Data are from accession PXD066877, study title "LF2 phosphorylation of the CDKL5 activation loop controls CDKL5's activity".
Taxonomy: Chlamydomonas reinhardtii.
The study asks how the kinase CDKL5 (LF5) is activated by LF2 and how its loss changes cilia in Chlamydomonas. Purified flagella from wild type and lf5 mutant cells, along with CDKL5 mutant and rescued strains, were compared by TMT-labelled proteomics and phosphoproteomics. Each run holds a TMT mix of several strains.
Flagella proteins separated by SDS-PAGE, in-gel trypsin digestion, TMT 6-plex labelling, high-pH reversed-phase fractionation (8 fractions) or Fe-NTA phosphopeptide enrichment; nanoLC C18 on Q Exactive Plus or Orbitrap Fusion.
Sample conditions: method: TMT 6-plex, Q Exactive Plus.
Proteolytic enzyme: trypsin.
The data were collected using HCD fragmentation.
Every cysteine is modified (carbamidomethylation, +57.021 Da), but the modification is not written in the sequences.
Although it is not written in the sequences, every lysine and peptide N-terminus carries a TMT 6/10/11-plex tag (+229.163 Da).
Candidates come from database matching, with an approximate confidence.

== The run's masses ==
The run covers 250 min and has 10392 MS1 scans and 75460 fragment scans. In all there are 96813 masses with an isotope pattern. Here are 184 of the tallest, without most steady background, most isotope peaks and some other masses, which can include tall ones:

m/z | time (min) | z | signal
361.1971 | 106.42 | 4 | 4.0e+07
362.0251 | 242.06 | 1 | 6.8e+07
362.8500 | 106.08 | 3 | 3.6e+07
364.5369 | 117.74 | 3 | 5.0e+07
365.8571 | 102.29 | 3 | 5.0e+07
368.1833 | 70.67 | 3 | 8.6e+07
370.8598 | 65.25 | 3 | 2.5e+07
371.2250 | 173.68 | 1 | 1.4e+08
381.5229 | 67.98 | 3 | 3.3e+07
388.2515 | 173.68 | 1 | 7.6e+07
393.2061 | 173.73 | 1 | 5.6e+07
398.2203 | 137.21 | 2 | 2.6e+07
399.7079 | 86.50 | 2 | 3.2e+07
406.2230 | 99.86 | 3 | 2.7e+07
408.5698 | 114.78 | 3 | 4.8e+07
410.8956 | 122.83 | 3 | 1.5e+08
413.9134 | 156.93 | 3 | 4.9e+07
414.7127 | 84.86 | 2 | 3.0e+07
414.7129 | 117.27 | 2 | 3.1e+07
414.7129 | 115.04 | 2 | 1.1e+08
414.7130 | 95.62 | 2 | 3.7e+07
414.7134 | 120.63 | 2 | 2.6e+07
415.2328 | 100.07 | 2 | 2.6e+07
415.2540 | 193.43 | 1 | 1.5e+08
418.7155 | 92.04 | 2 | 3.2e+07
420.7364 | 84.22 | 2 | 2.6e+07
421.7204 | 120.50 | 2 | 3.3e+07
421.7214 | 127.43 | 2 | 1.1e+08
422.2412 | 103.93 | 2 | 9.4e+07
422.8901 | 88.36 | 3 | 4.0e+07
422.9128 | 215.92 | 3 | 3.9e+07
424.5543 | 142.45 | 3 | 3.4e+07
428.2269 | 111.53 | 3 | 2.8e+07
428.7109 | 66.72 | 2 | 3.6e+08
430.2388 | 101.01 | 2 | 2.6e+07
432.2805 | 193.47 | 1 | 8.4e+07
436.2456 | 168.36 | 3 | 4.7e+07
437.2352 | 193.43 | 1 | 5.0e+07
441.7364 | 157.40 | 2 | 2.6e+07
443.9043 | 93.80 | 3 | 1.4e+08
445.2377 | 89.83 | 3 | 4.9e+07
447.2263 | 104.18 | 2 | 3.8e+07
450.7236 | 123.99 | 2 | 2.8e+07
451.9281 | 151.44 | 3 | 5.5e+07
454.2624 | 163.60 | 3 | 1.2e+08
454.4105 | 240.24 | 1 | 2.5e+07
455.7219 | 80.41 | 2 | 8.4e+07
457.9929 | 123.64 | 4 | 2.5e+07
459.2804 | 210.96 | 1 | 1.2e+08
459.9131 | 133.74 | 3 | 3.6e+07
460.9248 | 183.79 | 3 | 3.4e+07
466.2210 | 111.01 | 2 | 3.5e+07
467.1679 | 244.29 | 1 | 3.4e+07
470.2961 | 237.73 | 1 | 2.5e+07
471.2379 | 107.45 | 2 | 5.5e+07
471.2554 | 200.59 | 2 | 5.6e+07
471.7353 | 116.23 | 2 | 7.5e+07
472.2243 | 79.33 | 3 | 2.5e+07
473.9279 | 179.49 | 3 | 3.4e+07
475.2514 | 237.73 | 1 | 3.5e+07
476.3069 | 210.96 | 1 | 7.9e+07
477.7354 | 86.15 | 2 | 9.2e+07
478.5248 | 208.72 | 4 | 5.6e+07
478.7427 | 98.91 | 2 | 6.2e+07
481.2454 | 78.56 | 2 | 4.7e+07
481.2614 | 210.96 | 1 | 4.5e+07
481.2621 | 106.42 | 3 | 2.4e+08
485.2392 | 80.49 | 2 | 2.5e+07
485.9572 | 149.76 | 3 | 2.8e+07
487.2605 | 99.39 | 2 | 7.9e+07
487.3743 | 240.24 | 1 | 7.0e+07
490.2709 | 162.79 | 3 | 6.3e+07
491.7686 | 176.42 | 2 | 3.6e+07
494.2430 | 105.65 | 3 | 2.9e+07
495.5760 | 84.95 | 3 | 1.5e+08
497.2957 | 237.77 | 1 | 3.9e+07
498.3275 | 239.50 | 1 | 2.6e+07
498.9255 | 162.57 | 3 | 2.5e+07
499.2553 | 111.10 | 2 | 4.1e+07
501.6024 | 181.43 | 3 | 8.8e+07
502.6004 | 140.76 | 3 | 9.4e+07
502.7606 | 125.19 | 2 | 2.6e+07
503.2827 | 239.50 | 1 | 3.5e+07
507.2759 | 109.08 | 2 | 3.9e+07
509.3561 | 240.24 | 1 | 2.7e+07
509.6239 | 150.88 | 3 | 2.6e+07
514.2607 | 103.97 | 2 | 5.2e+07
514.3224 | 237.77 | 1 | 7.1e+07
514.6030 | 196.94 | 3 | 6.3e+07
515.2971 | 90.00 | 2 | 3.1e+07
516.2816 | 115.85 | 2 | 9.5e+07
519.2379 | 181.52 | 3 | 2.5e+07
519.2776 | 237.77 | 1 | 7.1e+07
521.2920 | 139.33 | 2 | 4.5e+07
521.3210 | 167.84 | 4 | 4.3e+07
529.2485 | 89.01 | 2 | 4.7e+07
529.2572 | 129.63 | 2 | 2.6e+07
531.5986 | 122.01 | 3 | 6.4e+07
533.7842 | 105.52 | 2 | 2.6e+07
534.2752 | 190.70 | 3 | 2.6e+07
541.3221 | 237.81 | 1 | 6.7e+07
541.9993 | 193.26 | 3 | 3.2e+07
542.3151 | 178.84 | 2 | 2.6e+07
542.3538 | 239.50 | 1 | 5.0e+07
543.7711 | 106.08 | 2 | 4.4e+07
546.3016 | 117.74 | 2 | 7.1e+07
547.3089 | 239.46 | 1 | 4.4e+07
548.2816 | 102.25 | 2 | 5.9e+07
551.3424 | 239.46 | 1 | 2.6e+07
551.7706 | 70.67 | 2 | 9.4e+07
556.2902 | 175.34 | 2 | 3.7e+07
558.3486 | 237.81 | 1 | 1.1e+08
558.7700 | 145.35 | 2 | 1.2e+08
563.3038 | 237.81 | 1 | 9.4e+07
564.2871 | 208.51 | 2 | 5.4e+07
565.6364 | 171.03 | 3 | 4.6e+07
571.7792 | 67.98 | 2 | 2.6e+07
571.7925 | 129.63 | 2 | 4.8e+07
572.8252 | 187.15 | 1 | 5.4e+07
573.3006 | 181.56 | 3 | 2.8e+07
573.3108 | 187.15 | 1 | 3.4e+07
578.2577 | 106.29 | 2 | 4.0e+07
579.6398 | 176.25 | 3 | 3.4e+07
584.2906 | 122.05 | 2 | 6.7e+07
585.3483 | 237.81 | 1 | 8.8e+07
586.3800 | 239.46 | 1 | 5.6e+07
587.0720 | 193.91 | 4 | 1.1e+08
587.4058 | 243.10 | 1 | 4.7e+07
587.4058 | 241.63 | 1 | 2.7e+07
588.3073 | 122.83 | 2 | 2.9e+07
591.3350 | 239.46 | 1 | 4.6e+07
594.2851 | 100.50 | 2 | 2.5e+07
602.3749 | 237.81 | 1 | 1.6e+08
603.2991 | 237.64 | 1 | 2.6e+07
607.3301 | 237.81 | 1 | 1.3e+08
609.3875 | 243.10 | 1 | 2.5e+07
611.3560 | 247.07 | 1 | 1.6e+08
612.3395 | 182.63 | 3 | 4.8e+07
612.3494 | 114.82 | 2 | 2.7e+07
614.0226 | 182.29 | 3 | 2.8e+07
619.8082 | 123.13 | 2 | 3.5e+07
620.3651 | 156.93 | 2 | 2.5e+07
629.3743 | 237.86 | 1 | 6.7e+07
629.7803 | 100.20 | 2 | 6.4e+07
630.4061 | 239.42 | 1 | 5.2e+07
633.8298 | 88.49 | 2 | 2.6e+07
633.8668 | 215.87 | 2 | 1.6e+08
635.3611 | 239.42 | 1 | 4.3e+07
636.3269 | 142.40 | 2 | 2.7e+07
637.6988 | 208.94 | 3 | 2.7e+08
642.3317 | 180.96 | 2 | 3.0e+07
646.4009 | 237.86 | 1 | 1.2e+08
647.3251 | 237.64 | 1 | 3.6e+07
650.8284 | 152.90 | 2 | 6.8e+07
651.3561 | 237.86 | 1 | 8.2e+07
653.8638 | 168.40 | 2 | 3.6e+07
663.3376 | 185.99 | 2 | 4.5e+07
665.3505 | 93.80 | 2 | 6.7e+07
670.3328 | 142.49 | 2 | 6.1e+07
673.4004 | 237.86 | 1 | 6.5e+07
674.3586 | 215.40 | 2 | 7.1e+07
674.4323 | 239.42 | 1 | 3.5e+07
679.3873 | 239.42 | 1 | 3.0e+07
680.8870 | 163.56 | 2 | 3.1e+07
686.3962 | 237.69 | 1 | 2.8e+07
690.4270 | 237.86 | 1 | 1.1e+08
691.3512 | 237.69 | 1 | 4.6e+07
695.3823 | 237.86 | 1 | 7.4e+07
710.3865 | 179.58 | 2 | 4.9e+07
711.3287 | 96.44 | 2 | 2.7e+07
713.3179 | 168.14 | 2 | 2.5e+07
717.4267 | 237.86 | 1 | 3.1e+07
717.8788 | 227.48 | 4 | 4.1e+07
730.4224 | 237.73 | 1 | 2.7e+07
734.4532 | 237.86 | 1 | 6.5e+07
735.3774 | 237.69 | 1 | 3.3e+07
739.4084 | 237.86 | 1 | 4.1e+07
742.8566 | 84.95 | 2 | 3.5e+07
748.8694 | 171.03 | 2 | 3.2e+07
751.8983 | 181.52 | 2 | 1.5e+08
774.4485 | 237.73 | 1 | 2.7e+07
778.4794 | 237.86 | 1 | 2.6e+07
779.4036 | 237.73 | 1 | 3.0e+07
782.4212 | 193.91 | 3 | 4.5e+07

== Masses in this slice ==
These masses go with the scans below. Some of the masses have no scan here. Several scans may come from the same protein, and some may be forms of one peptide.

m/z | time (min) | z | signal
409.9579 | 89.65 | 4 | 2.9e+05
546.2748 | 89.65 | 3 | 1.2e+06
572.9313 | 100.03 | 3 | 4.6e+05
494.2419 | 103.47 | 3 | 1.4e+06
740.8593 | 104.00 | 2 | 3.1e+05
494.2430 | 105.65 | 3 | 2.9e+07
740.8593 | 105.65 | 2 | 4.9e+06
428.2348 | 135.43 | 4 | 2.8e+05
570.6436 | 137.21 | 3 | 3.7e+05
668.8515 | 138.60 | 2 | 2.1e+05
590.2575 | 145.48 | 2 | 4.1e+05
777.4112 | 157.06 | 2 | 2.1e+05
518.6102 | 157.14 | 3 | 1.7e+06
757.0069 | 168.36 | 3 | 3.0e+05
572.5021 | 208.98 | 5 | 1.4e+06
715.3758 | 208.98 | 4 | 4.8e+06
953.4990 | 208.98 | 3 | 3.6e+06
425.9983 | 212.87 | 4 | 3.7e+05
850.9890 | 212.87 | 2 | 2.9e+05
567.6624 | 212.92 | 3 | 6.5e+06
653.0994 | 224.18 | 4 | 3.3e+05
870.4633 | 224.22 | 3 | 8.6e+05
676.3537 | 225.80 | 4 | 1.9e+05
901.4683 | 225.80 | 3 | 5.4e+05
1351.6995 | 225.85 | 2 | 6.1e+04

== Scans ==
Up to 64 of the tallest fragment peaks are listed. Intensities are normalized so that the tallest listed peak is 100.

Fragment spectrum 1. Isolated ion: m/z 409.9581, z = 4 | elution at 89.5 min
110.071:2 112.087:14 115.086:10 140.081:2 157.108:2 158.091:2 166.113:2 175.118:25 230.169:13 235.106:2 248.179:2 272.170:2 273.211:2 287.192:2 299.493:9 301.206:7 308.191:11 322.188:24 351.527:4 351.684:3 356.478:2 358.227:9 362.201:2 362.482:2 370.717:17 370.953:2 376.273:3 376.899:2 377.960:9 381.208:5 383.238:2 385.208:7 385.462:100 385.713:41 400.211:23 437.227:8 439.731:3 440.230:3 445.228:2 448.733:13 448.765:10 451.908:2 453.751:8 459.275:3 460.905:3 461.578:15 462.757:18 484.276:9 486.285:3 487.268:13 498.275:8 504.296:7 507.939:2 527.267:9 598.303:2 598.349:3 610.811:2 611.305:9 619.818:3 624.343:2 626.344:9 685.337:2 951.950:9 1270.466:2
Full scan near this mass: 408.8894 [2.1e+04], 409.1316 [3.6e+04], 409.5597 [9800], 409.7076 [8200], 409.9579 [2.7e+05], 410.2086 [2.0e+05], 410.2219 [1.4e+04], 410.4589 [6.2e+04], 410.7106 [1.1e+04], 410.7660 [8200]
Peak labels: 175.12 y1, 166.11 y2++, 301.21 b1, 358.23 b2, 487.27 b3, 322.19 b4++, 370.72 b5++, 462.76 b7++, 498.28 b8++, 157.11 y1-H2O, 158.09 y1-NH3, 351.68 y7-H3PO4++, 400.21 y8-H3PO4++, 448.73 y9-H3PO4++, 619.82 y12-H3PO4++, 626.34 b4-NH3, 362.20 b5-NH3++, 453.75 b7-H2O++, 273.21 a1, 459.28 a3, 385.46 precursor-H3PO4++++, 112.09 immonium R-NH3, 230.17 cleaved tag, 385.71 precursor-H3PO4++++ isotope
Match: AGERPPSASGS(ph)RR
Reliability: 60%
Lower-ranked matches: AGERPPSAS(ph)GSRR (prob. 30%); AGERPPS(ph)ASGSRR (prob. 10%)
Source protein: SAM domain-containing protein (CHLRE_01g004550v5, A0A2K3E531)

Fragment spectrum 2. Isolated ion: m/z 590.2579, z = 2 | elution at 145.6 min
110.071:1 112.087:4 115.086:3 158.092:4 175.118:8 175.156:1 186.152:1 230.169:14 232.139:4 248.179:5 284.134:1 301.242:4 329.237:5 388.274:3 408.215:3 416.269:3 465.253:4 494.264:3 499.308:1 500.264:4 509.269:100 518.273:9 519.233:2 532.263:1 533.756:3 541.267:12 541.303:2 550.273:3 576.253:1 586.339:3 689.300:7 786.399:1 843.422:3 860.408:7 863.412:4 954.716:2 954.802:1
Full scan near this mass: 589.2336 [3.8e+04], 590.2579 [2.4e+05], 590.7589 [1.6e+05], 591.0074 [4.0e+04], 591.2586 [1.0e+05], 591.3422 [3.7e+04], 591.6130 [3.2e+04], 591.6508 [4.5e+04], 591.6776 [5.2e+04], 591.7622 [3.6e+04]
Peak labels: 175.12 y1, 232.14 y2, 329.24 b1, 416.27 b2, 158.09 y1-NH3, 519.23 y5-H3PO4, 499.31 b3-CH4SO, 586.34 b4-CH4SO, 301.24 a1, 388.27 a2, 541.27 precursor-H3PO4++, 112.09 immonium R-NH3, 230.17 cleaved tag
Match: VSM(ox)SMS(ph)GR
Reliability: 50%
Lower-ranked matches: VSM(ox)S(ph)MSGR (prob. 45%)
Source protein: SAM domain-containing protein (CHLRE_01g004550v5, A0A2K3E531)

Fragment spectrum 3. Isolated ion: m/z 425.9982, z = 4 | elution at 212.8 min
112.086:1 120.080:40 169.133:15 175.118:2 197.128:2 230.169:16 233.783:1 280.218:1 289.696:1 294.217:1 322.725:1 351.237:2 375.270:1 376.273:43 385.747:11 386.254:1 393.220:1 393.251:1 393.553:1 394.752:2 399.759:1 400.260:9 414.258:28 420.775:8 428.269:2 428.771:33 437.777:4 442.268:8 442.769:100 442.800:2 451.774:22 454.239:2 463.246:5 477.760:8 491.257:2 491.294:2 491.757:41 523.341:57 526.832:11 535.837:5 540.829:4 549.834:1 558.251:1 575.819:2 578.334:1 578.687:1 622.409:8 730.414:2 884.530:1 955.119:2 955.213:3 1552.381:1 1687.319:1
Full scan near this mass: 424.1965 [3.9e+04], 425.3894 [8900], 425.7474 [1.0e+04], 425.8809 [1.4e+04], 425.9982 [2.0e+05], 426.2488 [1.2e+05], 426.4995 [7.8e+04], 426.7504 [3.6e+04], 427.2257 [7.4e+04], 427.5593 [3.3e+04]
Peak labels: 376.27 y1, 523.34 y2, 622.41 y3, 294.22 b1++, 322.73 b2++, 351.24 b3++, 463.25 b5++, 491.76 b6++, 385.75 b4-H3PO4++, 414.26 b5-H3PO4++, 454.24 b5-H2O++, 884.53 b6-H3PO4, 442.77 b6-H3PO4++, 491.29 b7-H3PO4++, 540.83 b8-H3PO4++, 169.13 internal PV-CO, 197.13 internal PV, 120.08 immonium F, 230.17 cleaved tag
Match: KGGS(ph)GGPVFK
Reliability: 99%
Lower-ranked matches: none close
Source protein: SAM domain-containing protein (CHLRE_01g004550v5, A0A2K3E531)

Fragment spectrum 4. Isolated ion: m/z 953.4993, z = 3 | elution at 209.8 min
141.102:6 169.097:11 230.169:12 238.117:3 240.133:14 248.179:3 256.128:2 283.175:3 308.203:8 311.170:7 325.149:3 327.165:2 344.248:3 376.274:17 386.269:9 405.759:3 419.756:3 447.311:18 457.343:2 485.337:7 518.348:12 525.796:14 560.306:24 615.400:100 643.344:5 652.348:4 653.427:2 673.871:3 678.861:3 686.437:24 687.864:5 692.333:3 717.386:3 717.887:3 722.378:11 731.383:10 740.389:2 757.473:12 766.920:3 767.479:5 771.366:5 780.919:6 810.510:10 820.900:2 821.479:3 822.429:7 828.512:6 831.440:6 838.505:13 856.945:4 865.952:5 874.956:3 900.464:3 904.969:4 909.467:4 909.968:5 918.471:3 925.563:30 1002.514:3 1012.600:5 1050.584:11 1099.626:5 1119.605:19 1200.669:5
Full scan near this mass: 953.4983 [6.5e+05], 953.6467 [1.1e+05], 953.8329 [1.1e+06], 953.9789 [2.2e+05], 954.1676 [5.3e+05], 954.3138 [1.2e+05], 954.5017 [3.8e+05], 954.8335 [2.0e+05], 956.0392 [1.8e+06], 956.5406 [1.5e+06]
Peak labels: 376.27 y1, 447.31 y2, 518.35 y3, 615.40 y4, 308.20 y4++, 686.44 y5, 757.47 y6, 828.51 y7, 925.56 y8, 1012.60 y9, 1099.63 y10, 1200.67 y11, 386.27 b1, 485.34 b2, 653.43 b4, 838.51 b6, 419.76 b6++, 1050.58 b8, 525.80 b8++, 821.48 b6-NH3, 1119.61 b9-H3PO4, 560.31 b9-H3PO4++, 652.35 b11-H3PO4++, 692.33 b11-H2O++, 687.86 b12-H3PO4++, 731.38 b13-H3PO4++, 771.37 b13-H2O++, 780.92 b14-H3PO4++, 820.90 b14-H2O++, 831.44 b15-H3PO4++, 874.96 b16-H3PO4++, 918.47 b17-H3PO4++, 1002.51 b19-H3PO4++, 457.34 a2, 810.51 a6, 141.10 internal PA-CO, 169.10 internal PA, 238.12 internal PSA-H2O, 240.13 internal PAA, 256.13 internal PSA, 311.17 internal PAAA, 327.17 internal SPAA, 230.17 cleaved tag
Match: RVPANAPDS(ph)PSASVTSSPAAAPAAK
Reliability: 98%
Lower-ranked matches: none close
Source protein: SAM domain-containing protein (CHLRE_01g004550v5, A0A2K3E531)

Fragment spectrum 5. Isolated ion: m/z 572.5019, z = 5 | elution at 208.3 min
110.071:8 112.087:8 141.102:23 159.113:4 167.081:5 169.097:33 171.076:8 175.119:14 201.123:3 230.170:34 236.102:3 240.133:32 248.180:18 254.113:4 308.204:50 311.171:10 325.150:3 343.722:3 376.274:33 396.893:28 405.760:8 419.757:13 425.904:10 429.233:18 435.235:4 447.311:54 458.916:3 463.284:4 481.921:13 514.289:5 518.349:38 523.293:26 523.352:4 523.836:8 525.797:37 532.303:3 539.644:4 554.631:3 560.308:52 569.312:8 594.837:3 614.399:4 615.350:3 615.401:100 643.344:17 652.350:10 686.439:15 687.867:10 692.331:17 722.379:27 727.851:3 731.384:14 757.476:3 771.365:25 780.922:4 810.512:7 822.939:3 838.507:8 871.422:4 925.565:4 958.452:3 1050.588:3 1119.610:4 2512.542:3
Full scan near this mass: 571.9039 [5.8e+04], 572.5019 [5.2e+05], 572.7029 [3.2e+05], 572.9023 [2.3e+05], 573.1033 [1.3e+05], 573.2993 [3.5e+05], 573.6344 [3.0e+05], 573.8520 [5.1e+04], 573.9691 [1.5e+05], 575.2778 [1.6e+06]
Same neutral mass as scan 4, in a different charge state, but 2 min earlier. Shared peaks include scan 4's y1, y2, y3, y4, y4++, y5, y6 and y8.
Peak labels: 376.27 y1, 447.31 y2, 518.35 y3, 615.40 y4, 308.20 y4++, 686.44 y5, 343.72 y5++, 757.48 y6, 925.57 y8, 463.28 y8++, 838.51 b6, 419.76 b6++, 1050.59 b8, 525.80 b8++, 1119.61 b9-H3PO4, 560.31 b9-H3PO4++, 652.35 b11-H3PO4++, 692.33 b11-H2O++, 687.87 b12-H3PO4++, 727.85 b12-H2O++, 731.38 b13-H3PO4++, 771.37 b13-H2O++, 780.92 b14-H3PO4++, 871.42 b15-H2O++, 958.45 b17-H2O++, 810.51 a6, 141.10 internal PA-CO, 169.10 internal PA, 201.12 internal VT, 240.13 internal PAA, 311.17 internal PAAA, 112.09 immonium R-NH3, 230.17 cleaved tag
Match: RVPANAPDS(ph)PSASVTSSPAAAPAAK
Reliability: 90%
Lower-ranked matches: RVPANAPDSPS(ph)ASVTSSPAAAPAAK (prob. 10%)
Source protein: SAM domain-containing protein (CHLRE_01g004550v5, A0A2K3E531)

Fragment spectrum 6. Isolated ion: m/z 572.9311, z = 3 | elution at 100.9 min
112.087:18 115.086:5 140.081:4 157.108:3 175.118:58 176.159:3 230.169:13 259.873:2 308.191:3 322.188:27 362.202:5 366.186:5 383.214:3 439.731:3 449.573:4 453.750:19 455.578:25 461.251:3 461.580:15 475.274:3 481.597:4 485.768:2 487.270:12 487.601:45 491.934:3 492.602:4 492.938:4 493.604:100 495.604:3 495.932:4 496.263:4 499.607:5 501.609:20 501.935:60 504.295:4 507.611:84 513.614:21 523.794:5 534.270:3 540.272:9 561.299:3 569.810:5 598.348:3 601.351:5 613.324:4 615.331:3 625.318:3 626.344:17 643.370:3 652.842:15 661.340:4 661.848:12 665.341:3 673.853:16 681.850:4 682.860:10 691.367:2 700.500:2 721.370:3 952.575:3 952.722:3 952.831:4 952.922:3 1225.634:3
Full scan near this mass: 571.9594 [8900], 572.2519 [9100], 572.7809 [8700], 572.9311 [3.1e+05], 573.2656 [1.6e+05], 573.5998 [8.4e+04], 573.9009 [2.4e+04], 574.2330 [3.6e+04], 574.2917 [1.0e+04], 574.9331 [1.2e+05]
Peak labels: 175.12 y1, 475.27 y4, 487.27 b3, 643.37 b4, 322.19 b4++, 157.11 y1-H2O, 615.33 y6-H3PO4, 626.34 b4-NH3, 362.20 b5-NH3++, 453.75 b7-H3PO4++, 540.27 precursor-H3PO4+++, 112.09 immonium R-NH3, 230.17 cleaved tag
Match: AGERPPS(ph)AS(ph)GSRR
Reliability: 65%
Lower-ranked matches: AGERPPS(ph)ASGS(ph)RR (prob. 25%)
Source protein: SAM domain-containing protein (CHLRE_01g004550v5, A0A2K3E531)

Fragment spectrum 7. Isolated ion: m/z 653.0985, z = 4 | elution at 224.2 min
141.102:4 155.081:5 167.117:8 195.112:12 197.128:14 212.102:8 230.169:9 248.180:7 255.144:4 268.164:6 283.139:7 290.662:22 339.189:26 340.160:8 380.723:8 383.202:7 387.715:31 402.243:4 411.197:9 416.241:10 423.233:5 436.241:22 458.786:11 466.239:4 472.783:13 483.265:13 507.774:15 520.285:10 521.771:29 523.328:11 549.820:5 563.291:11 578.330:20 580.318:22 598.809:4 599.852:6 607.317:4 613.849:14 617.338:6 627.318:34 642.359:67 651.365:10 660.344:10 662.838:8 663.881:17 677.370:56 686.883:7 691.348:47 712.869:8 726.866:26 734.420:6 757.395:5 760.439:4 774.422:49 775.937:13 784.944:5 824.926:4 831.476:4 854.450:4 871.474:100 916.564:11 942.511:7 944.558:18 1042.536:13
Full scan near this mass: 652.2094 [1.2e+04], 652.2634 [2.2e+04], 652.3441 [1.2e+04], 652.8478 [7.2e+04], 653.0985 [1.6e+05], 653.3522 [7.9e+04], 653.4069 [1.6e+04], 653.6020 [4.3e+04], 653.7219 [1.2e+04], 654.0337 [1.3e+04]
Peak labels: 483.27 y5, 580.32 y6, 290.66 y6++, 677.37 y7, 339.19 y7++, 774.42 y8, 387.72 y8++, 871.47 y9, 436.24 y9++, 942.51 y10, 523.33 b2, 1042.54 b7, 521.77 b7++, 598.81 b9++, 627.32 b10++, 662.84 b11++, 691.35 b12++, 726.87 b13++, 255.14 y2-NH3, 466.24 y5-NH3, 563.29 y6-NH3, 660.34 y7-NH3, 757.40 y8-NH3, 854.45 y9-NH3, 760.44 b5-H3PO4, 380.72 b5-H3PO4++, 831.48 b6-H3PO4, 416.24 b6-H3PO4++, 944.56 b7-H3PO4, 472.78 b7-H3PO4++, 549.82 b9-H3PO4++, 578.33 b10-H3PO4++, 613.85 b11-H3PO4++, 642.36 b12-H3PO4++, 734.42 b14-H3PO4++, 784.94 b15-H3PO4++, 824.93 b15-H2O++, 155.08 internal PG, 167.12 internal PP-CO, 195.11 internal PP, 212.10 internal PGG, 268.16 internal LPG, 283.14 internal PGGA, 340.16 internal PGGAG, 411.20 internal PGGAGA, 230.17 cleaved tag
Match: HRPAS(ph)ALPGGAGALTAPPPPPGGPR with an M+1 precursor
Reliability: 99%
Lower-ranked matches: none close
Source protein: SAM domain-containing protein (CHLRE_01g004550v5, A0A2K3E531)

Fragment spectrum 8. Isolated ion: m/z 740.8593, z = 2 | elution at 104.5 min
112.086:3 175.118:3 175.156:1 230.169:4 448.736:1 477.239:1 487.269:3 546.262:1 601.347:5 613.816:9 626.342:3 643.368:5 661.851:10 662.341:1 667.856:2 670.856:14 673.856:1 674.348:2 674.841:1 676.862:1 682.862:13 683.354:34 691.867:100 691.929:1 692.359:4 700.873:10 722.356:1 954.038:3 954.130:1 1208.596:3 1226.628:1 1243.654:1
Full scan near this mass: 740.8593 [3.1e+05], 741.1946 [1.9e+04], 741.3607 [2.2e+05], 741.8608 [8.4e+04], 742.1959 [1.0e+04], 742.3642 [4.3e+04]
Peak labels: 175.12 y1, 477.24 y5, 487.27 b3, 643.37 b4, 546.26 y6-H3PO4, 448.74 y9-H3PO4++, 626.34 b4-NH3, 691.87 precursor-H3PO4++, 112.09 immonium R-NH3, 230.17 cleaved tag
Match: AGERPPS(ph)ASGSR
Reliability: 80%
Lower-ranked matches: AGERPPSAS(ph)GSR (prob. 5%); none of these (prob. 15%)
Source protein: SAM domain-containing protein (CHLRE_01g004550v5, A0A2K3E531)

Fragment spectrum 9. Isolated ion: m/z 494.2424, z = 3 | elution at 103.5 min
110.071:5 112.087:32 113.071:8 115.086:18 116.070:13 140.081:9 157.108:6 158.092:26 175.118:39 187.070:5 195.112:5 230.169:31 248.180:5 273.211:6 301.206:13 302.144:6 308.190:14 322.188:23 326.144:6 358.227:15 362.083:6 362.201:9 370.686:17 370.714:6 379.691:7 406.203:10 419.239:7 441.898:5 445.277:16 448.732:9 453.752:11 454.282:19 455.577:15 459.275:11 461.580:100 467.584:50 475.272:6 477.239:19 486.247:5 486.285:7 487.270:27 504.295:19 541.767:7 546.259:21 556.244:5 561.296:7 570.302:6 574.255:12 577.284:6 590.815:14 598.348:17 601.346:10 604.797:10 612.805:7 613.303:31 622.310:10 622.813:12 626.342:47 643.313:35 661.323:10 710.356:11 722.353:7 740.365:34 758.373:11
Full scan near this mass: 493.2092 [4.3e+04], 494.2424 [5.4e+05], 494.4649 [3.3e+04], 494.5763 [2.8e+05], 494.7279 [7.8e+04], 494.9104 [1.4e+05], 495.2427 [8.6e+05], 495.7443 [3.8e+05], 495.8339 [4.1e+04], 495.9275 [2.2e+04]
Peak labels: 175.12 y1, 406.20 y4, 477.24 y5, 301.21 b1, 358.23 b2, 487.27 b3, 322.19 b4++, 370.71 b5++, 419.24 b6++, 157.11 y1-H2O, 158.09 y1-NH3, 302.14 y3-NH3, 546.26 y6-H3PO4, 643.31 y7-H3PO4, 740.37 y8-H3PO4, 370.69 y8-H3PO4++, 448.73 y9-H3PO4++, 541.77 y11-H3PO4++, 626.34 b4-NH3, 362.20 b5-NH3++, 453.75 b7-H3PO4++, 561.30 b10-H3PO4++, 273.21 a1, 459.28 a3, 461.58 precursor-H3PO4+++, 187.07 internal GE, 195.11 internal PP, 112.09 immonium R-NH3, 230.17 cleaved tag
Match: AGERPPS(ph)ASGSR
Reliability: 99%
Lower-ranked matches: none close
Source protein: SAM domain-containing protein (CHLRE_01g004550v5, A0A2K3E531)

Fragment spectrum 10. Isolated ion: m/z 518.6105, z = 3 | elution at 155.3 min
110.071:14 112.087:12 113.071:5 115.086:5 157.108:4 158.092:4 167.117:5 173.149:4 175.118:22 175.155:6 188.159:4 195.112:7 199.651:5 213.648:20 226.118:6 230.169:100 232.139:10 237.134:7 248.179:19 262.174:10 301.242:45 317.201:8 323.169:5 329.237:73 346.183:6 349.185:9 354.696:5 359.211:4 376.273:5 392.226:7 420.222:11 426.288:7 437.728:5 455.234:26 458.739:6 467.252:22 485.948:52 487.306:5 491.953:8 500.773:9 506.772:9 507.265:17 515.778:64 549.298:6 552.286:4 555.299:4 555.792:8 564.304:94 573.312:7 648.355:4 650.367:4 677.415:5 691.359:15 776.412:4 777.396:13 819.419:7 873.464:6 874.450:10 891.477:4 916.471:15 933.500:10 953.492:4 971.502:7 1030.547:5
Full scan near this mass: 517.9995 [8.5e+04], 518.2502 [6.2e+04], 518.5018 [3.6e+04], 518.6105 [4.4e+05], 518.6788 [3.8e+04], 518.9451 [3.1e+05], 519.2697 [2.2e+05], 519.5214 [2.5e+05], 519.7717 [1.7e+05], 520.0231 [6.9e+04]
Peak labels: 175.12 y1, 232.14 y2, 329.24 b1, 426.29 b2, 677.42 b5, 157.11 y1-H2O, 158.09 y1-NH3, 455.23 y5-H3PO4, 354.70 y7-H3PO4++, 933.50 y10-H3PO4, 467.25 y10-H3PO4++, 1030.55 y11-H3PO4, 515.78 y11-H3PO4++, 564.30 y12-H3PO4++, 301.24 a1, 485.95 precursor-H3PO4+++, 167.12 internal PP-CO, 195.11 internal PP, 226.12 internal PGA, 323.17 internal PPGA, 349.19 internal PPPG, 420.22 internal PPPGA, 112.09 immonium R-NH3, 230.17 cleaved tag
Match: VPPPGAPRPGS(ph)GR
Reliability: 99%
Lower-ranked matches: none close
Source protein: SAM domain-containing protein (CHLRE_01g004550v5, A0A2K3E531)

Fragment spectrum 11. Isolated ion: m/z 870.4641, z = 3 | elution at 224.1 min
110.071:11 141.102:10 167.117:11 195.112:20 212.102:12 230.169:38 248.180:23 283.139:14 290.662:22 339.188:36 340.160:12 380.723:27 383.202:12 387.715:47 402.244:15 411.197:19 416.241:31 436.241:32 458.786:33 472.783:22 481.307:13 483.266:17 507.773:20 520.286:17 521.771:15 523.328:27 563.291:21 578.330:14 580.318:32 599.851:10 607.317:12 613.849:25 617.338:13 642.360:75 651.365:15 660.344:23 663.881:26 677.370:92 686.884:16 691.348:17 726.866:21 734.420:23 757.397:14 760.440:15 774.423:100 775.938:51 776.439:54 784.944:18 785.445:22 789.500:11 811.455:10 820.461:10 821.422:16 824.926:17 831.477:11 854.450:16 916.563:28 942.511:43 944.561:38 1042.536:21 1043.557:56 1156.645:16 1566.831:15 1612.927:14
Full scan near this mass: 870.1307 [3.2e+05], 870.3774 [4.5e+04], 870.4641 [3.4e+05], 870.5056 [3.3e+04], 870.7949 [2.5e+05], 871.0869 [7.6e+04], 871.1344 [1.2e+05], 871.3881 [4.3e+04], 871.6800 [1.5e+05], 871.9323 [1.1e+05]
Peak labels: 483.27 y5, 580.32 y6, 290.66 y6++, 677.37 y7, 339.19 y7++, 774.42 y8, 387.72 y8++, 436.24 y9++, 942.51 y10, 1043.56 y11, 1156.65 y12, 1566.83 y18, 523.33 b2, 1042.54 b7, 521.77 b7++, 691.35 b12++, 726.87 b13++, 563.29 y6-NH3, 660.34 y7-NH3, 757.40 y8-NH3, 854.45 y9-NH3, 760.44 b5-H3PO4, 380.72 b5-H3PO4++, 831.48 b6-H3PO4, 416.24 b6-H3PO4++, 944.56 b7-H3PO4, 472.78 b7-H3PO4++, 578.33 b10-H3PO4++, 613.85 b11-H3PO4++, 642.36 b12-H3PO4++, 734.42 b14-H3PO4++, 784.94 b15-H3PO4++, 824.93 b15-H2O++, 820.46 b16-H3PO4++, 167.12 internal PP-CO, 195.11 internal PP, 212.10 internal PGG, 283.14 internal PGGA, 340.16 internal PGGAG, 411.20 internal PGGAGA, 110.07 immonium H, 230.17 cleaved tag, 785.45 b15-H3PO4++ isotope
Match: HRPAS(ph)ALPGGAGALTAPPPPPGGPR with an M+1 precursor
Reliability: 99%
Lower-ranked matches: none close
Source protein: SAM domain-containing protein (CHLRE_01g004550v5, A0A2K3E531)

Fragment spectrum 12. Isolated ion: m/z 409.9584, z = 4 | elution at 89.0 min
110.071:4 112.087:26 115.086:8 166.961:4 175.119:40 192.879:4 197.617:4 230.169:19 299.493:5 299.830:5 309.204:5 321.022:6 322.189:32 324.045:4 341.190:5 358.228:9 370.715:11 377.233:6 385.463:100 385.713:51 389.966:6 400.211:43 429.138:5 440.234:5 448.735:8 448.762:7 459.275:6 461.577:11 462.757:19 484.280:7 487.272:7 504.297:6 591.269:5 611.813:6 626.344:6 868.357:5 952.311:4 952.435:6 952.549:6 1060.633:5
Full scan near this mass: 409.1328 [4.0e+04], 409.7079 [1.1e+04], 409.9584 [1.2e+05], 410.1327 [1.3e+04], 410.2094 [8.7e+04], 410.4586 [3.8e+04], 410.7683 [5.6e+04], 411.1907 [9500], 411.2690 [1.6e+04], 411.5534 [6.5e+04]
Peak labels: 175.12 y1, 358.23 b2, 487.27 b3, 322.19 b4++, 370.72 b5++, 462.76 b7++, 400.21 y8-H3PO4++, 448.74 y9-H3PO4++, 626.34 b4-NH3, 459.28 a3, 385.46 precursor-H3PO4++++, 112.09 immonium R-NH3, 230.17 cleaved tag, 385.71 precursor-H3PO4++++ isotope
Match: AGERPPSASGS(ph)RR
Reliability: 50%
Lower-ranked matches: AGERPPSAS(ph)GSRR (prob. 45%)
Source protein: SAM domain-containing protein (CHLRE_01g004550v5, A0A2K3E531)

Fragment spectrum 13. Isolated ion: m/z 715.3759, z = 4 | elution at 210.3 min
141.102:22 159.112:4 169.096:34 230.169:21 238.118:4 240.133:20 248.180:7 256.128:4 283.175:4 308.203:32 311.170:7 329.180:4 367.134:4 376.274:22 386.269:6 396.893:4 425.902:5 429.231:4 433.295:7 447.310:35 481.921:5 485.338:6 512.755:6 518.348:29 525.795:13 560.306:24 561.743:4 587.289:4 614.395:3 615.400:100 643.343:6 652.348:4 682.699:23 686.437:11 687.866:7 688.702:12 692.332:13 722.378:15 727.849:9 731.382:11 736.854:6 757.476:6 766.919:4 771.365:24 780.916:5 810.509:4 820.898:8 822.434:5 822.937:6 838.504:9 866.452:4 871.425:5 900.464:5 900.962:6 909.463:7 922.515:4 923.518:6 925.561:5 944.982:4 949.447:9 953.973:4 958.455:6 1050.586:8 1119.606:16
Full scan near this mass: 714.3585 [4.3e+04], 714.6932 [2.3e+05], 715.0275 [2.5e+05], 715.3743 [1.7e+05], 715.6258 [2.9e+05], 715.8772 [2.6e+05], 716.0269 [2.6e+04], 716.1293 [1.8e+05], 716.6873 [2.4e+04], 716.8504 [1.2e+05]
Same neutral mass as scan 5, at another charge, but 2 min later. The peaks in common include that scan's y1, y2, y3, y4, y4++, y5, y6 and y8.
Peak labels: 376.27 y1, 447.31 y2, 518.35 y3, 615.40 y4, 308.20 y4++, 686.44 y5, 757.48 y6, 925.56 y8, 386.27 b1, 485.34 b2, 838.50 b6, 1050.59 b8, 525.80 b8++, 736.85 b12++, 1119.61 b9-H3PO4, 560.31 b9-H3PO4++, 652.35 b11-H3PO4++, 692.33 b11-H2O++, 687.87 b12-H3PO4++, 727.85 b12-H2O++, 731.38 b13-H3PO4++, 771.37 b13-H2O++, 780.92 b14-H3PO4++, 820.90 b14-H2O++, 871.43 b15-H2O++, 958.46 b17-H2O++, 810.51 a6, 141.10 internal PA-CO, 169.10 internal PA, 238.12 internal PSA-H2O, 240.13 internal PAA, 256.13 internal PSA, 311.17 internal PAAA, 230.17 cleaved tag
Match: RVPANAPDS(ph)PSASVTSSPAAAPAAK
Reliability: 98%
Lower-ranked matches: none close
Source protein: SAM domain-containing protein (CHLRE_01g004550v5, A0A2K3E531)

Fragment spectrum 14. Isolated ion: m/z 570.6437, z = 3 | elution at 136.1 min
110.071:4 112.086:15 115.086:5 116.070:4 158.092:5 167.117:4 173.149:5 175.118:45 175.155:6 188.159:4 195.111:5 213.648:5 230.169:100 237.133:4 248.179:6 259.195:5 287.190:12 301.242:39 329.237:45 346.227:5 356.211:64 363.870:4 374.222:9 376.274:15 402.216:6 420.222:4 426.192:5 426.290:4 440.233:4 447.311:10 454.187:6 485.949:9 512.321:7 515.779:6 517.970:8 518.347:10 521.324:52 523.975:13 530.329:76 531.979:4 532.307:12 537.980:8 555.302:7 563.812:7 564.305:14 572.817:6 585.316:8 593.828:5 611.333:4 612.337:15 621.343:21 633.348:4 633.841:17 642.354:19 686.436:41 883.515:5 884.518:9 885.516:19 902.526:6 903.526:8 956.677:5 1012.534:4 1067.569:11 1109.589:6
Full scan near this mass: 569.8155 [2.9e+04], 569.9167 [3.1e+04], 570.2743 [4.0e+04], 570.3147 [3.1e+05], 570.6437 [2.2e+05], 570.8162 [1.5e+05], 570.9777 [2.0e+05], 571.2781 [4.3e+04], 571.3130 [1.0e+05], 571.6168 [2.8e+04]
Compared with scan 10, this peptide measures about 156.10 Da heavier. Recurring here: that scan's b1, b2 and y1.
Peak labels: 175.12 y1, 329.24 b1, 426.29 b2, 158.09 y1-NH3, 611.33 y6-H3PO4, 593.83 y12-H3PO4++, 642.35 y13-H3PO4++, 301.24 a1, 537.98 precursor-H3PO4+++, 112.09 immonium R-NH3, 230.17 cleaved tag
Match: VPPPGAPRPGS(ph)GRR
Reliability: 90%
Lower-ranked matches: none close
Source protein: SAM domain-containing protein (CHLRE_01g004550v5, A0A2K3E531)

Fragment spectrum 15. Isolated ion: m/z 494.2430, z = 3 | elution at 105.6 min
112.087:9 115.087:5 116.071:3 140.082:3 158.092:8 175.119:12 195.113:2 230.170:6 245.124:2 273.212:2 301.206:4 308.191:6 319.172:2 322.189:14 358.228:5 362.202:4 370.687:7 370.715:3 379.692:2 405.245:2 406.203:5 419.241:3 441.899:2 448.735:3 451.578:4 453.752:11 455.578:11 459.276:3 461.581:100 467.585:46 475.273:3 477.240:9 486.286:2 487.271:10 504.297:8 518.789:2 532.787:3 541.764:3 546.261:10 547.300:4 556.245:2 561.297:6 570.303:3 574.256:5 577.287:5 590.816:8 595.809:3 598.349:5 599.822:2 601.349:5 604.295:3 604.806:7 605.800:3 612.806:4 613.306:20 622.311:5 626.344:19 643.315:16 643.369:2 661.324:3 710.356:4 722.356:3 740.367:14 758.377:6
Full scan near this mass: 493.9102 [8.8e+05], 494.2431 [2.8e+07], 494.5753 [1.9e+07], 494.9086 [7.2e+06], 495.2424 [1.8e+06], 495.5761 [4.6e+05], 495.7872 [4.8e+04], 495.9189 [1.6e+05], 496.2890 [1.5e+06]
The same precursor as scan 9, but 2 min later. Shared peaks include that scan's b2, b3, b4++, b5++, b6++, y1, y4 and y5.
Peak labels: 175.12 y1, 319.17 y3, 406.20 y4, 477.24 y5, 301.21 b1, 358.23 b2, 487.27 b3, 643.37 b4, 322.19 b4++, 370.72 b5++, 419.24 b6++, 158.09 y1-NH3, 245.12 y2-NH3, 546.26 y6-H3PO4, 643.32 y7-H3PO4, 740.37 y8-H3PO4, 370.69 y8-H3PO4++, 448.74 y9-H3PO4++, 541.76 y11-H3PO4++, 626.34 b4-NH3, 362.20 b5-NH3++, 453.75 b7-H3PO4++, 532.79 b9-H3PO4++, 561.30 b10-H3PO4++, 273.21 a1, 459.28 a3, 461.58 precursor-H3PO4+++, 195.11 internal PP, 112.09 immonium R-NH3, 230.17 cleaved tag
Match: AGERPPS(ph)ASGSR
Reliability: 99%
Lower-ranked matches: none close
Source protein: SAM domain-containing protein (CHLRE_01g004550v5, A0A2K3E531)

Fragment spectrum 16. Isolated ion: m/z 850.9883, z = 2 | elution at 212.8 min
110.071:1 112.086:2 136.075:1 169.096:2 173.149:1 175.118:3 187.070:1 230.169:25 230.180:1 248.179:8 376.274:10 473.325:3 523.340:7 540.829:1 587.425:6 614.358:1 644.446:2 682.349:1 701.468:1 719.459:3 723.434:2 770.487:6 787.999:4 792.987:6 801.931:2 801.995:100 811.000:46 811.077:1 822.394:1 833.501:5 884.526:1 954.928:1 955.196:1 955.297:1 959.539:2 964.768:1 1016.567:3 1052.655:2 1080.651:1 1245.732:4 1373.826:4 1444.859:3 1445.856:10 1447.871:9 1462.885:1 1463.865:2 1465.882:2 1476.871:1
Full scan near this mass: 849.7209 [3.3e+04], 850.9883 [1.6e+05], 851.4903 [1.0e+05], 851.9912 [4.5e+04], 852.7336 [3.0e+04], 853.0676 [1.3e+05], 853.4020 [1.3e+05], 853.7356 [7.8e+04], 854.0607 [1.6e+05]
Peak labels: 376.27 y1, 523.34 y2, 719.46 y4, 833.50 y6, 587.43 b1, 644.45 b2, 701.47 b3, 959.54 y8-H3PO4, 1016.57 y9-H3PO4, 770.49 b4-H3PO4, 884.53 b6-H3PO4, 1080.65 b8-H3PO4, 540.83 b8-H3PO4++, 614.36 b9-H3PO4++, 802.00 precursor-H3PO4++, 230.17 cleaved tag
Match: KGGS(ph)GGPVFK
Reliability: 99%
Lower-ranked matches: none close
Source protein: SAM domain-containing protein (CHLRE_01g004550v5, A0A2K3E531)

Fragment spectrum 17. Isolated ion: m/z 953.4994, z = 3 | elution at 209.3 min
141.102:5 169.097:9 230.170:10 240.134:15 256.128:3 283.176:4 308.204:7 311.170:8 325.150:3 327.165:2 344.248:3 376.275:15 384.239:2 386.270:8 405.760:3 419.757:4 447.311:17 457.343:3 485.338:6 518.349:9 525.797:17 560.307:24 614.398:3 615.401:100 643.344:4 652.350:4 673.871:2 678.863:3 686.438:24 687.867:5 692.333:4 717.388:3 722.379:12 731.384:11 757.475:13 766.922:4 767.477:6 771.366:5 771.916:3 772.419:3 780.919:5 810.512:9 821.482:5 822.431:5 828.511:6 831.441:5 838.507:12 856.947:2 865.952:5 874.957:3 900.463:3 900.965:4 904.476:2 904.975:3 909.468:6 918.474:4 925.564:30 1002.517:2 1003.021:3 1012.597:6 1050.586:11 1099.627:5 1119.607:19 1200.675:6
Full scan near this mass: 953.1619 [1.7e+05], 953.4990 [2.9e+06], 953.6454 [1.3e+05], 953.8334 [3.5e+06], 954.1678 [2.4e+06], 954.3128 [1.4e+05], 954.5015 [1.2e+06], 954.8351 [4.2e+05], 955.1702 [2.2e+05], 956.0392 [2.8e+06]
Same precursor as scan 4. Shared peaks include scan 4's y4++, y5, y6, y7, y8, y9, y10 and y11.
Peak labels: 376.28 y1, 447.31 y2, 518.35 y3, 615.40 y4, 308.20 y4++, 686.44 y5, 757.48 y6, 828.51 y7, 925.56 y8, 1012.60 y9, 1099.63 y10, 1200.68 y11, 386.27 b1, 485.34 b2, 767.48 b5, 384.24 b5++, 838.51 b6, 419.76 b6++, 1050.59 b8, 525.80 b8++, 821.48 b6-NH3, 1119.61 b9-H3PO4, 560.31 b9-H3PO4++, 652.35 b11-H3PO4++, 692.33 b11-H2O++, 687.87 b12-H3PO4++, 731.38 b13-H3PO4++, 771.37 b13-H2O++, 780.92 b14-H3PO4++, 831.44 b15-H3PO4++, 874.96 b16-H3PO4++, 918.47 b17-H3PO4++, 1002.52 b19-H3PO4++, 457.34 a2, 810.51 a6, 141.10 internal PA-CO, 169.10 internal PA, 240.13 internal PAA, 256.13 internal PSA, 311.17 internal PAAA, 327.17 internal SPAA, 230.17 cleaved tag, 1003.02 b19-H3PO4++ isotope
Match: RVPANAPDS(ph)PSASVTSSPAAAPAAK
Reliability: 98%
Lower-ranked matches: none close
Source protein: SAM domain-containing protein (CHLRE_01g004550v5, A0A2K3E531)

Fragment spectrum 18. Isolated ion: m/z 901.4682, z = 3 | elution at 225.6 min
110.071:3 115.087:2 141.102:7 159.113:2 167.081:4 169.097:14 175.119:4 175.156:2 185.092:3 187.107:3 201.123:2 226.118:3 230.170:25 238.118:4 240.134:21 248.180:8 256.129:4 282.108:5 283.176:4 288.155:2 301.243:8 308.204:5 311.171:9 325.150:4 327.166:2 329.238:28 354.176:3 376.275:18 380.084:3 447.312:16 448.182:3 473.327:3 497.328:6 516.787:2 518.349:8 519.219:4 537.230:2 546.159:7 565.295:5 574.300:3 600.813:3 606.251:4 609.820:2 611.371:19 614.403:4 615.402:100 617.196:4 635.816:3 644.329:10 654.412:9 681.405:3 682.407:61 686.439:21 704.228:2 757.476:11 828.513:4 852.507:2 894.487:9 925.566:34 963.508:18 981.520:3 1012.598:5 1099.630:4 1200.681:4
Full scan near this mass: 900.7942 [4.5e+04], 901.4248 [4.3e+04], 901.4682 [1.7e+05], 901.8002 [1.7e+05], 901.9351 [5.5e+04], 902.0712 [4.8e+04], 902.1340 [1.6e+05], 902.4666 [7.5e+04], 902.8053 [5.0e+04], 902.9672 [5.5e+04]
Relative to scan 5, the neutral mass is about 156.09 Da lighter. The peaks in common include that scan's y1, y2, y3, y4, y4++, y5, y6 and y8. Moved by the same mass: scan 5's b6 to 682.41 (b5 here), b8 to 894.49 (b7 here).
Peak labels: 376.28 y1, 447.31 y2, 518.35 y3, 615.40 y4, 308.20 y4++, 686.44 y5, 757.48 y6, 828.51 y7, 925.57 y8, 1012.60 y9, 1099.63 y10, 1200.68 y11, 329.24 b1, 497.33 b3, 611.37 b4, 682.41 b5, 894.49 b7, 981.52 b8, 963.51 b8-H2O, 301.24 a1, 654.41 a5, 141.10 internal PA-CO, 159.11 internal SV-CO, 167.08 internal SP-H2O, 169.10 internal PA, 185.09 internal SP, 187.11 internal SV, 201.12 internal VT, 238.12 internal SPA-H2O, 240.13 internal PAA, 256.13 internal SPA, 288.16 internal SVT, 311.17 internal PAAA, 327.17 internal SPAA, 354.18 internal PANA, 230.17 cleaved tag
Match: VPANAPDSPS(ph)ASVTSSPAAAPAAK
Reliability: 60%
Lower-ranked matches: VPANAPDS(ph)PSASVTSSPAAAPAAK (prob. 35%)
Source protein: SAM domain-containing protein (CHLRE_01g004550v5, A0A2K3E531)

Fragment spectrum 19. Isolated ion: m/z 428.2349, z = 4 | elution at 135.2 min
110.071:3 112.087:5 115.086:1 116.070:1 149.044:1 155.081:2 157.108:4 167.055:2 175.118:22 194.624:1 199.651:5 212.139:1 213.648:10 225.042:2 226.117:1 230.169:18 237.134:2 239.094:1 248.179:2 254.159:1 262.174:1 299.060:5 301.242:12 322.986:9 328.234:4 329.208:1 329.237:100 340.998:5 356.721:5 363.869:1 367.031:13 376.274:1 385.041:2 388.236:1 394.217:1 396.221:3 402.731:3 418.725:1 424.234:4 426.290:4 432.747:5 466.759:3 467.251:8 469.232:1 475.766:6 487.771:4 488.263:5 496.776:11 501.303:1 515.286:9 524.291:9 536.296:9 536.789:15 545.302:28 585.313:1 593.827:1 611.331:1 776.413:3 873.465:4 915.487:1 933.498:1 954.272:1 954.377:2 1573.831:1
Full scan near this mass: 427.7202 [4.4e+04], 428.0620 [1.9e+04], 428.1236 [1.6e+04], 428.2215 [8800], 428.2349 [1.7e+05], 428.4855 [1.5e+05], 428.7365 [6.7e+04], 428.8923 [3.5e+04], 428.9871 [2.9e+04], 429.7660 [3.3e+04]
The same neutral mass as scan 14, at another charge. The peaks in common include scan 14's b1, b2 and y1.
Peak labels: 175.12 y1, 388.24 y3, 194.62 y3++, 329.24 b1, 426.29 b2, 501.30 b8++, 157.11 y1-H2O, 611.33 y6-H3PO4, 432.75 y8-H3PO4++, 496.78 y10-H3PO4++, 545.30 y11-H3PO4++, 593.83 y12-H3PO4++, 301.24 a1, 155.08 internal PG, 226.12 internal PGA, 254.16 internal PR, 112.09 immonium R-NH3, 230.17 cleaved tag
Match: VPPPGAPRPGS(ph)GRR
Reliability: 99%
Lower-ranked matches: none close
Source protein: SAM domain-containing protein (CHLRE_01g004550v5, A0A2K3E531)

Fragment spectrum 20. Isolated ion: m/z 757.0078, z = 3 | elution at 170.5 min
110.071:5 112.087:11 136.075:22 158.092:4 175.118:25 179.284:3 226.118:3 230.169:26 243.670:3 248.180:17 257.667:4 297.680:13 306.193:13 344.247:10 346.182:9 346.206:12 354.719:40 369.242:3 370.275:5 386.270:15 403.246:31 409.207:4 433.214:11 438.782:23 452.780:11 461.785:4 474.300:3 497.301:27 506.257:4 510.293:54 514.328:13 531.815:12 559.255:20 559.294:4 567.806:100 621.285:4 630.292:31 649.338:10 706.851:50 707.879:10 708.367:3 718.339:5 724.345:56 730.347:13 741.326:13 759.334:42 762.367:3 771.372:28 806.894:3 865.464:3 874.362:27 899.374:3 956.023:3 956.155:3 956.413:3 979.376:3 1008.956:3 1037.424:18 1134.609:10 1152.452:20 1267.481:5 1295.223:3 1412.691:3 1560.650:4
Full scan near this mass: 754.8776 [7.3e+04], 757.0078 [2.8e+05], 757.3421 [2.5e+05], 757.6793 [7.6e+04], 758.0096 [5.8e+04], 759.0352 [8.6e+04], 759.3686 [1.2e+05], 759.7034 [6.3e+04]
Peak labels: 175.12 y1, 346.18 y4, 433.21 y5, 386.27 b1, 514.33 b2, 257.67 b2++, 306.19 b3++, 354.72 b4++, 403.25 b5++, 452.78 b6++, 510.29 b7++, 1134.61 b8, 567.81 b8++, 649.34 b9++, 1412.69 b10, 706.85 b10++, 771.37 b11++, 806.89 b12++, 158.09 y1-NH3, 559.26 y7-H3PO4, 630.29 y8-H3PO4, 759.33 y9-H3PO4, 874.36 y10-H3PO4, 1037.42 y11-H3PO4, 1152.45 y12-H3PO4, 1267.48 y13-H3PO4, 1560.65 y16-H3PO4, 497.30 b2-NH3, 297.68 b3-NH3++, 346.21 b4-NH3++, 559.29 b8-NH3++, 762.37 b11-H2O++, 724.35 precursor-H3PO4+++, 226.12 internal QP, 409.21 internal PPVD, 506.26 internal PPPVD, 621.29 internal PPPVDD, 112.09 immonium R-NH3, 136.08 immonium Y, 230.17 cleaved tag
Match: RQPPPVDDYDEAGS(ph)SGGGR
Reliability: 90%
Lower-ranked matches: RQPPPVDDYDEAGSS(ph)GGGR (prob. 5%)
Source protein: SAM domain-containing protein (CHLRE_01g004550v5, A0A2K3E531)

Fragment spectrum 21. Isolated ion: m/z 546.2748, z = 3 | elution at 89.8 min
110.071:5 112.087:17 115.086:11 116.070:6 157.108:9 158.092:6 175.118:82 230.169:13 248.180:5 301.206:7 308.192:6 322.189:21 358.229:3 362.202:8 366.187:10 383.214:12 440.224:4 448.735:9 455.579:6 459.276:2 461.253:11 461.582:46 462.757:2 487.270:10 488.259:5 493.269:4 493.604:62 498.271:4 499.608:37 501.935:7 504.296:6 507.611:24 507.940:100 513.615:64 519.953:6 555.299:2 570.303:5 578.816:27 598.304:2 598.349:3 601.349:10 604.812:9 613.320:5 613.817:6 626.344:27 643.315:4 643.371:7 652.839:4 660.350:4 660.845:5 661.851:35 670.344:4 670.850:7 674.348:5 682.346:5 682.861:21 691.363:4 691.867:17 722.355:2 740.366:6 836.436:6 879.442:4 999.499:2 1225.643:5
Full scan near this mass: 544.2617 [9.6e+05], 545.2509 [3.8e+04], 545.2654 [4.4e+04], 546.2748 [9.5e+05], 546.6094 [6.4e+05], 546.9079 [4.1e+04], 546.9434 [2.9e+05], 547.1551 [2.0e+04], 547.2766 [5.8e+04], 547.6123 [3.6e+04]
Compared with scan 15, the neutral mass is about 156.10 Da heavier. The peaks in common include that scan's b1, b2, b3, b4, b4++ and y1.
Peak labels: 175.12 y1, 301.21 b1, 358.23 b2, 487.27 b3, 643.37 b4, 322.19 b4++, 462.76 b7++, 498.27 b8++, 570.30 b10++, 157.11 y1-H2O, 158.09 y1-NH3, 448.74 y9-H3PO4++, 626.34 b4-NH3, 362.20 b5-NH3++, 604.81 b11-H3PO4++, 682.86 b12-H3PO4++, 459.28 a3, 513.62 precursor-H3PO4+++, 440.22 internal GERP, 112.09 immonium R-NH3, 230.17 cleaved tag
Match: AGERPPSASGS(ph)RR
Reliability: 80%
Lower-ranked matches: AGERPPSAS(ph)GSRR (prob. 15%)
Source protein: SAM domain-containing protein (CHLRE_01g004550v5, A0A2K3E531)

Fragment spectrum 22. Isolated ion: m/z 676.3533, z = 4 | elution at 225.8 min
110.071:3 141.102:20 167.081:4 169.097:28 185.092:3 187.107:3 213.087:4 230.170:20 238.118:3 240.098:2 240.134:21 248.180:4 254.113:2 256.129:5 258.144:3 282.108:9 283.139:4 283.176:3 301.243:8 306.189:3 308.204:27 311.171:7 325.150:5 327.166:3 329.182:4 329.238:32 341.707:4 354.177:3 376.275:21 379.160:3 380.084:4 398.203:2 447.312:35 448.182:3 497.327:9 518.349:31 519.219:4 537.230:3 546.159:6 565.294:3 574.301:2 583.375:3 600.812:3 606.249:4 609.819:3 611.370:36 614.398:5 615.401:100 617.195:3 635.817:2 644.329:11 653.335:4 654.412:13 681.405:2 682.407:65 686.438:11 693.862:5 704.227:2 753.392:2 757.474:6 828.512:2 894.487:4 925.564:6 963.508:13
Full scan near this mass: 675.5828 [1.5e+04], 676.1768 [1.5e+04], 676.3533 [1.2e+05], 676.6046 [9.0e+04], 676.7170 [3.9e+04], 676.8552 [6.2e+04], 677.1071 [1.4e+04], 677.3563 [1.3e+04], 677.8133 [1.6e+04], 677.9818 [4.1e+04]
Relative to scan 5, this peptide measures about 156.09 Da lighter. The peaks in common include that scan's y1, y2, y3, y4, y4++, y5, y6 and y8. Shifted by that mass: that scan's b6 to 682.41 (b5 here), b8 to 894.49 (b7 here).
Peak labels: 376.28 y1, 447.31 y2, 518.35 y3, 615.40 y4, 308.20 y4++, 686.44 y5, 757.47 y6, 828.51 y7, 925.56 y8, 329.24 b1, 497.33 b3, 611.37 b4, 682.41 b5, 894.49 b7, 963.51 b8-H3PO4, 301.24 a1, 583.38 a4, 654.41 a5, 141.10 internal PA-CO, 167.08 internal PS-H2O, 169.10 internal PA, 185.09 internal PS, 187.11 internal SV, 213.09 internal PD, 238.12 internal PSA-H2O, 240.13 internal PAA, 256.13 internal PSA, 258.14 internal ASV, 283.14 internal PAN, 311.17 internal PAAA, 327.17 internal SPAA, 354.18 internal PANA, 380.08 internal PDS(ph), 230.17 cleaved tag
Match: VPANAPDS(ph)PSASVTSSPAAAPAAK
Reliability: 95%
Lower-ranked matches: none close
Source protein: SAM domain-containing protein (CHLRE_01g004550v5, A0A2K3E531)

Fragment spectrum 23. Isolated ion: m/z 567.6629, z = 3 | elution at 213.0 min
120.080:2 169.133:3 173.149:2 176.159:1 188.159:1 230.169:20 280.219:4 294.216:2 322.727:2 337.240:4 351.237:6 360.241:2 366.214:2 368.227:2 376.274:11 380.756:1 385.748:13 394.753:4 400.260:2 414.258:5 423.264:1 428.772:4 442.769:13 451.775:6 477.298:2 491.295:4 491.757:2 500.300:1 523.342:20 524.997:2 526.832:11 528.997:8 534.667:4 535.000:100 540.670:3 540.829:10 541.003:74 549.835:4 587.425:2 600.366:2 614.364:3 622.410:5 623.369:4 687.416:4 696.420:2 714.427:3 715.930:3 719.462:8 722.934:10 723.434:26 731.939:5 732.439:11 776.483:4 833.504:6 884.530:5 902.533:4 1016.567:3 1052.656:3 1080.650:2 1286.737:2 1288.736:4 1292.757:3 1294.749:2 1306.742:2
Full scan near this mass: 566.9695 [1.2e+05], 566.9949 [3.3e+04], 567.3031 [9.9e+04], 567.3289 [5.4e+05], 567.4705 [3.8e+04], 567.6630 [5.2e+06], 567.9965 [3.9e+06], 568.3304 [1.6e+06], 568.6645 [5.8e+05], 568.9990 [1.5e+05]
Same neutral mass as scan 3, at another charge and at about the same time. The peaks in common include scan 3's b1++, b2++, b3++, b6++, y1, y2 and y3.
Peak labels: 376.27 y1, 523.34 y2, 622.41 y3, 719.46 y4, 776.48 y5, 833.50 y6, 587.43 b1, 294.22 b1++, 322.73 b2++, 351.24 b3++, 491.76 b6++, 902.53 y7-H3PO4, 1016.57 y9-H3PO4, 385.75 b4-H3PO4++, 414.26 b5-H3PO4++, 884.53 b6-H3PO4, 442.77 b6-H3PO4++, 491.30 b7-H3PO4++, 1080.65 b8-H3PO4, 540.83 b8-H3PO4++, 614.36 b9-H3PO4++, 535.00 precursor-H3PO4+++, 120.08 immonium F, 230.17 cleaved tag
Match: KGGS(ph)GGPVFK
Reliability: 99%
Lower-ranked matches: none close
Source protein: SAM domain-containing protein (CHLRE_01g004550v5, A0A2K3E531)

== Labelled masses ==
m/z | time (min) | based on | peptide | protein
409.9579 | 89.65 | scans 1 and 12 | AGERPPSASGS(ph)RR (site uncertain) | SAM domain-containing protein (A0A2K3E531)
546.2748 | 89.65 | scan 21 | AGERPPSASGS(ph)RR (site uncertain) | SAM domain-containing protein (A0A2K3E531)
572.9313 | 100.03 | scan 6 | AGERPPS(ph)AS(ph)GSRR (site uncertain) | SAM domain-containing protein (A0A2K3E531)
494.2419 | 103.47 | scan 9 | AGERPPS(ph)ASGSR | SAM domain-containing protein (A0A2K3E531)
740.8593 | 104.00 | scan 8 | AGERPPS(ph)ASGSR (site uncertain) | SAM domain-containing protein (A0A2K3E531)
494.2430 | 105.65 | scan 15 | AGERPPS(ph)ASGSR | SAM domain-containing protein (A0A2K3E531)
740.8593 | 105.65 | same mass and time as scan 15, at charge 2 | AGERPPS(ph)ASGSR | SAM domain-containing protein (A0A2K3E531)
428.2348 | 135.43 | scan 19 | VPPPGAPRPGS(ph)GRR | SAM domain-containing protein (A0A2K3E531)
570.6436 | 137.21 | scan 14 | VPPPGAPRPGS(ph)GRR | SAM domain-containing protein (A0A2K3E531)
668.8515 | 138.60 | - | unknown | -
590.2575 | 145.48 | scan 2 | VSM(ox)SMS(ph)GR (site uncertain) | SAM domain-containing protein (A0A2K3E531)
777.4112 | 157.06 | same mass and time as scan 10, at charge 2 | VPPPGAPRPGS(ph)GR | SAM domain-containing protein (A0A2K3E531)
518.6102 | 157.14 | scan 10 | VPPPGAPRPGS(ph)GR | SAM domain-containing protein (A0A2K3E531)
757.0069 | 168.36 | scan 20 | RQPPPVDDYDEAGS(ph)SGGGR (site uncertain) | SAM domain-containing protein (A0A2K3E531)
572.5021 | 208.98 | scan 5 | RVPANAPDS(ph)PSASVTSSPAAAPAAK (site uncertain) | SAM domain-containing protein (A0A2K3E531)
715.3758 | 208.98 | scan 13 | RVPANAPDS(ph)PSASVTSSPAAAPAAK | SAM domain-containing protein (A0A2K3E531)
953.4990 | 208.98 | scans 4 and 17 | RVPANAPDS(ph)PSASVTSSPAAAPAAK | SAM domain-containing protein (A0A2K3E531)
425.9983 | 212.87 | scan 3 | KGGS(ph)GGPVFK | SAM domain-containing protein (A0A2K3E531)
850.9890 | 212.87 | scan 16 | KGGS(ph)GGPVFK | SAM domain-containing protein (A0A2K3E531)
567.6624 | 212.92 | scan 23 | KGGS(ph)GGPVFK | SAM domain-containing protein (A0A2K3E531)
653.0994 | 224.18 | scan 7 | HRPAS(ph)ALPGGAGALTAPPPPPGGPR with an M+1 precursor | SAM domain-containing protein (A0A2K3E531)
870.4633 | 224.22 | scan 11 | HRPAS(ph)ALPGGAGALTAPPPPPGGPR with an M+1 precursor | SAM domain-containing protein (A0A2K3E531)
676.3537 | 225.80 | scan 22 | VPANAPDS(ph)PSASVTSSPAAAPAAK | SAM domain-containing protein (A0A2K3E531)
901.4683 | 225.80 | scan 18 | VPANAPDSPS(ph)ASVTSSPAAAPAAK (site uncertain) | SAM domain-containing protein (A0A2K3E531)
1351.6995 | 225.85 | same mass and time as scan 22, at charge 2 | VPANAPDS(ph)PSASVTSSPAAAPAAK | SAM domain-containing protein (A0A2K3E531)

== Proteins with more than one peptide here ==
- Scans 1, 2, 3, 4, 5, 6, 7, 8, 9, 10, 11, 12, 13, 14, 15, 16, 17, 18, 19, 20, 21, 22 and 23: 10 peptides of SAM domain-containing protein (CHLRE_01g004550v5, A0A2K3E531). These scans cover residues 408-415, 436-448, 512-546, 580-611 and 739-763 of its 1306 residues.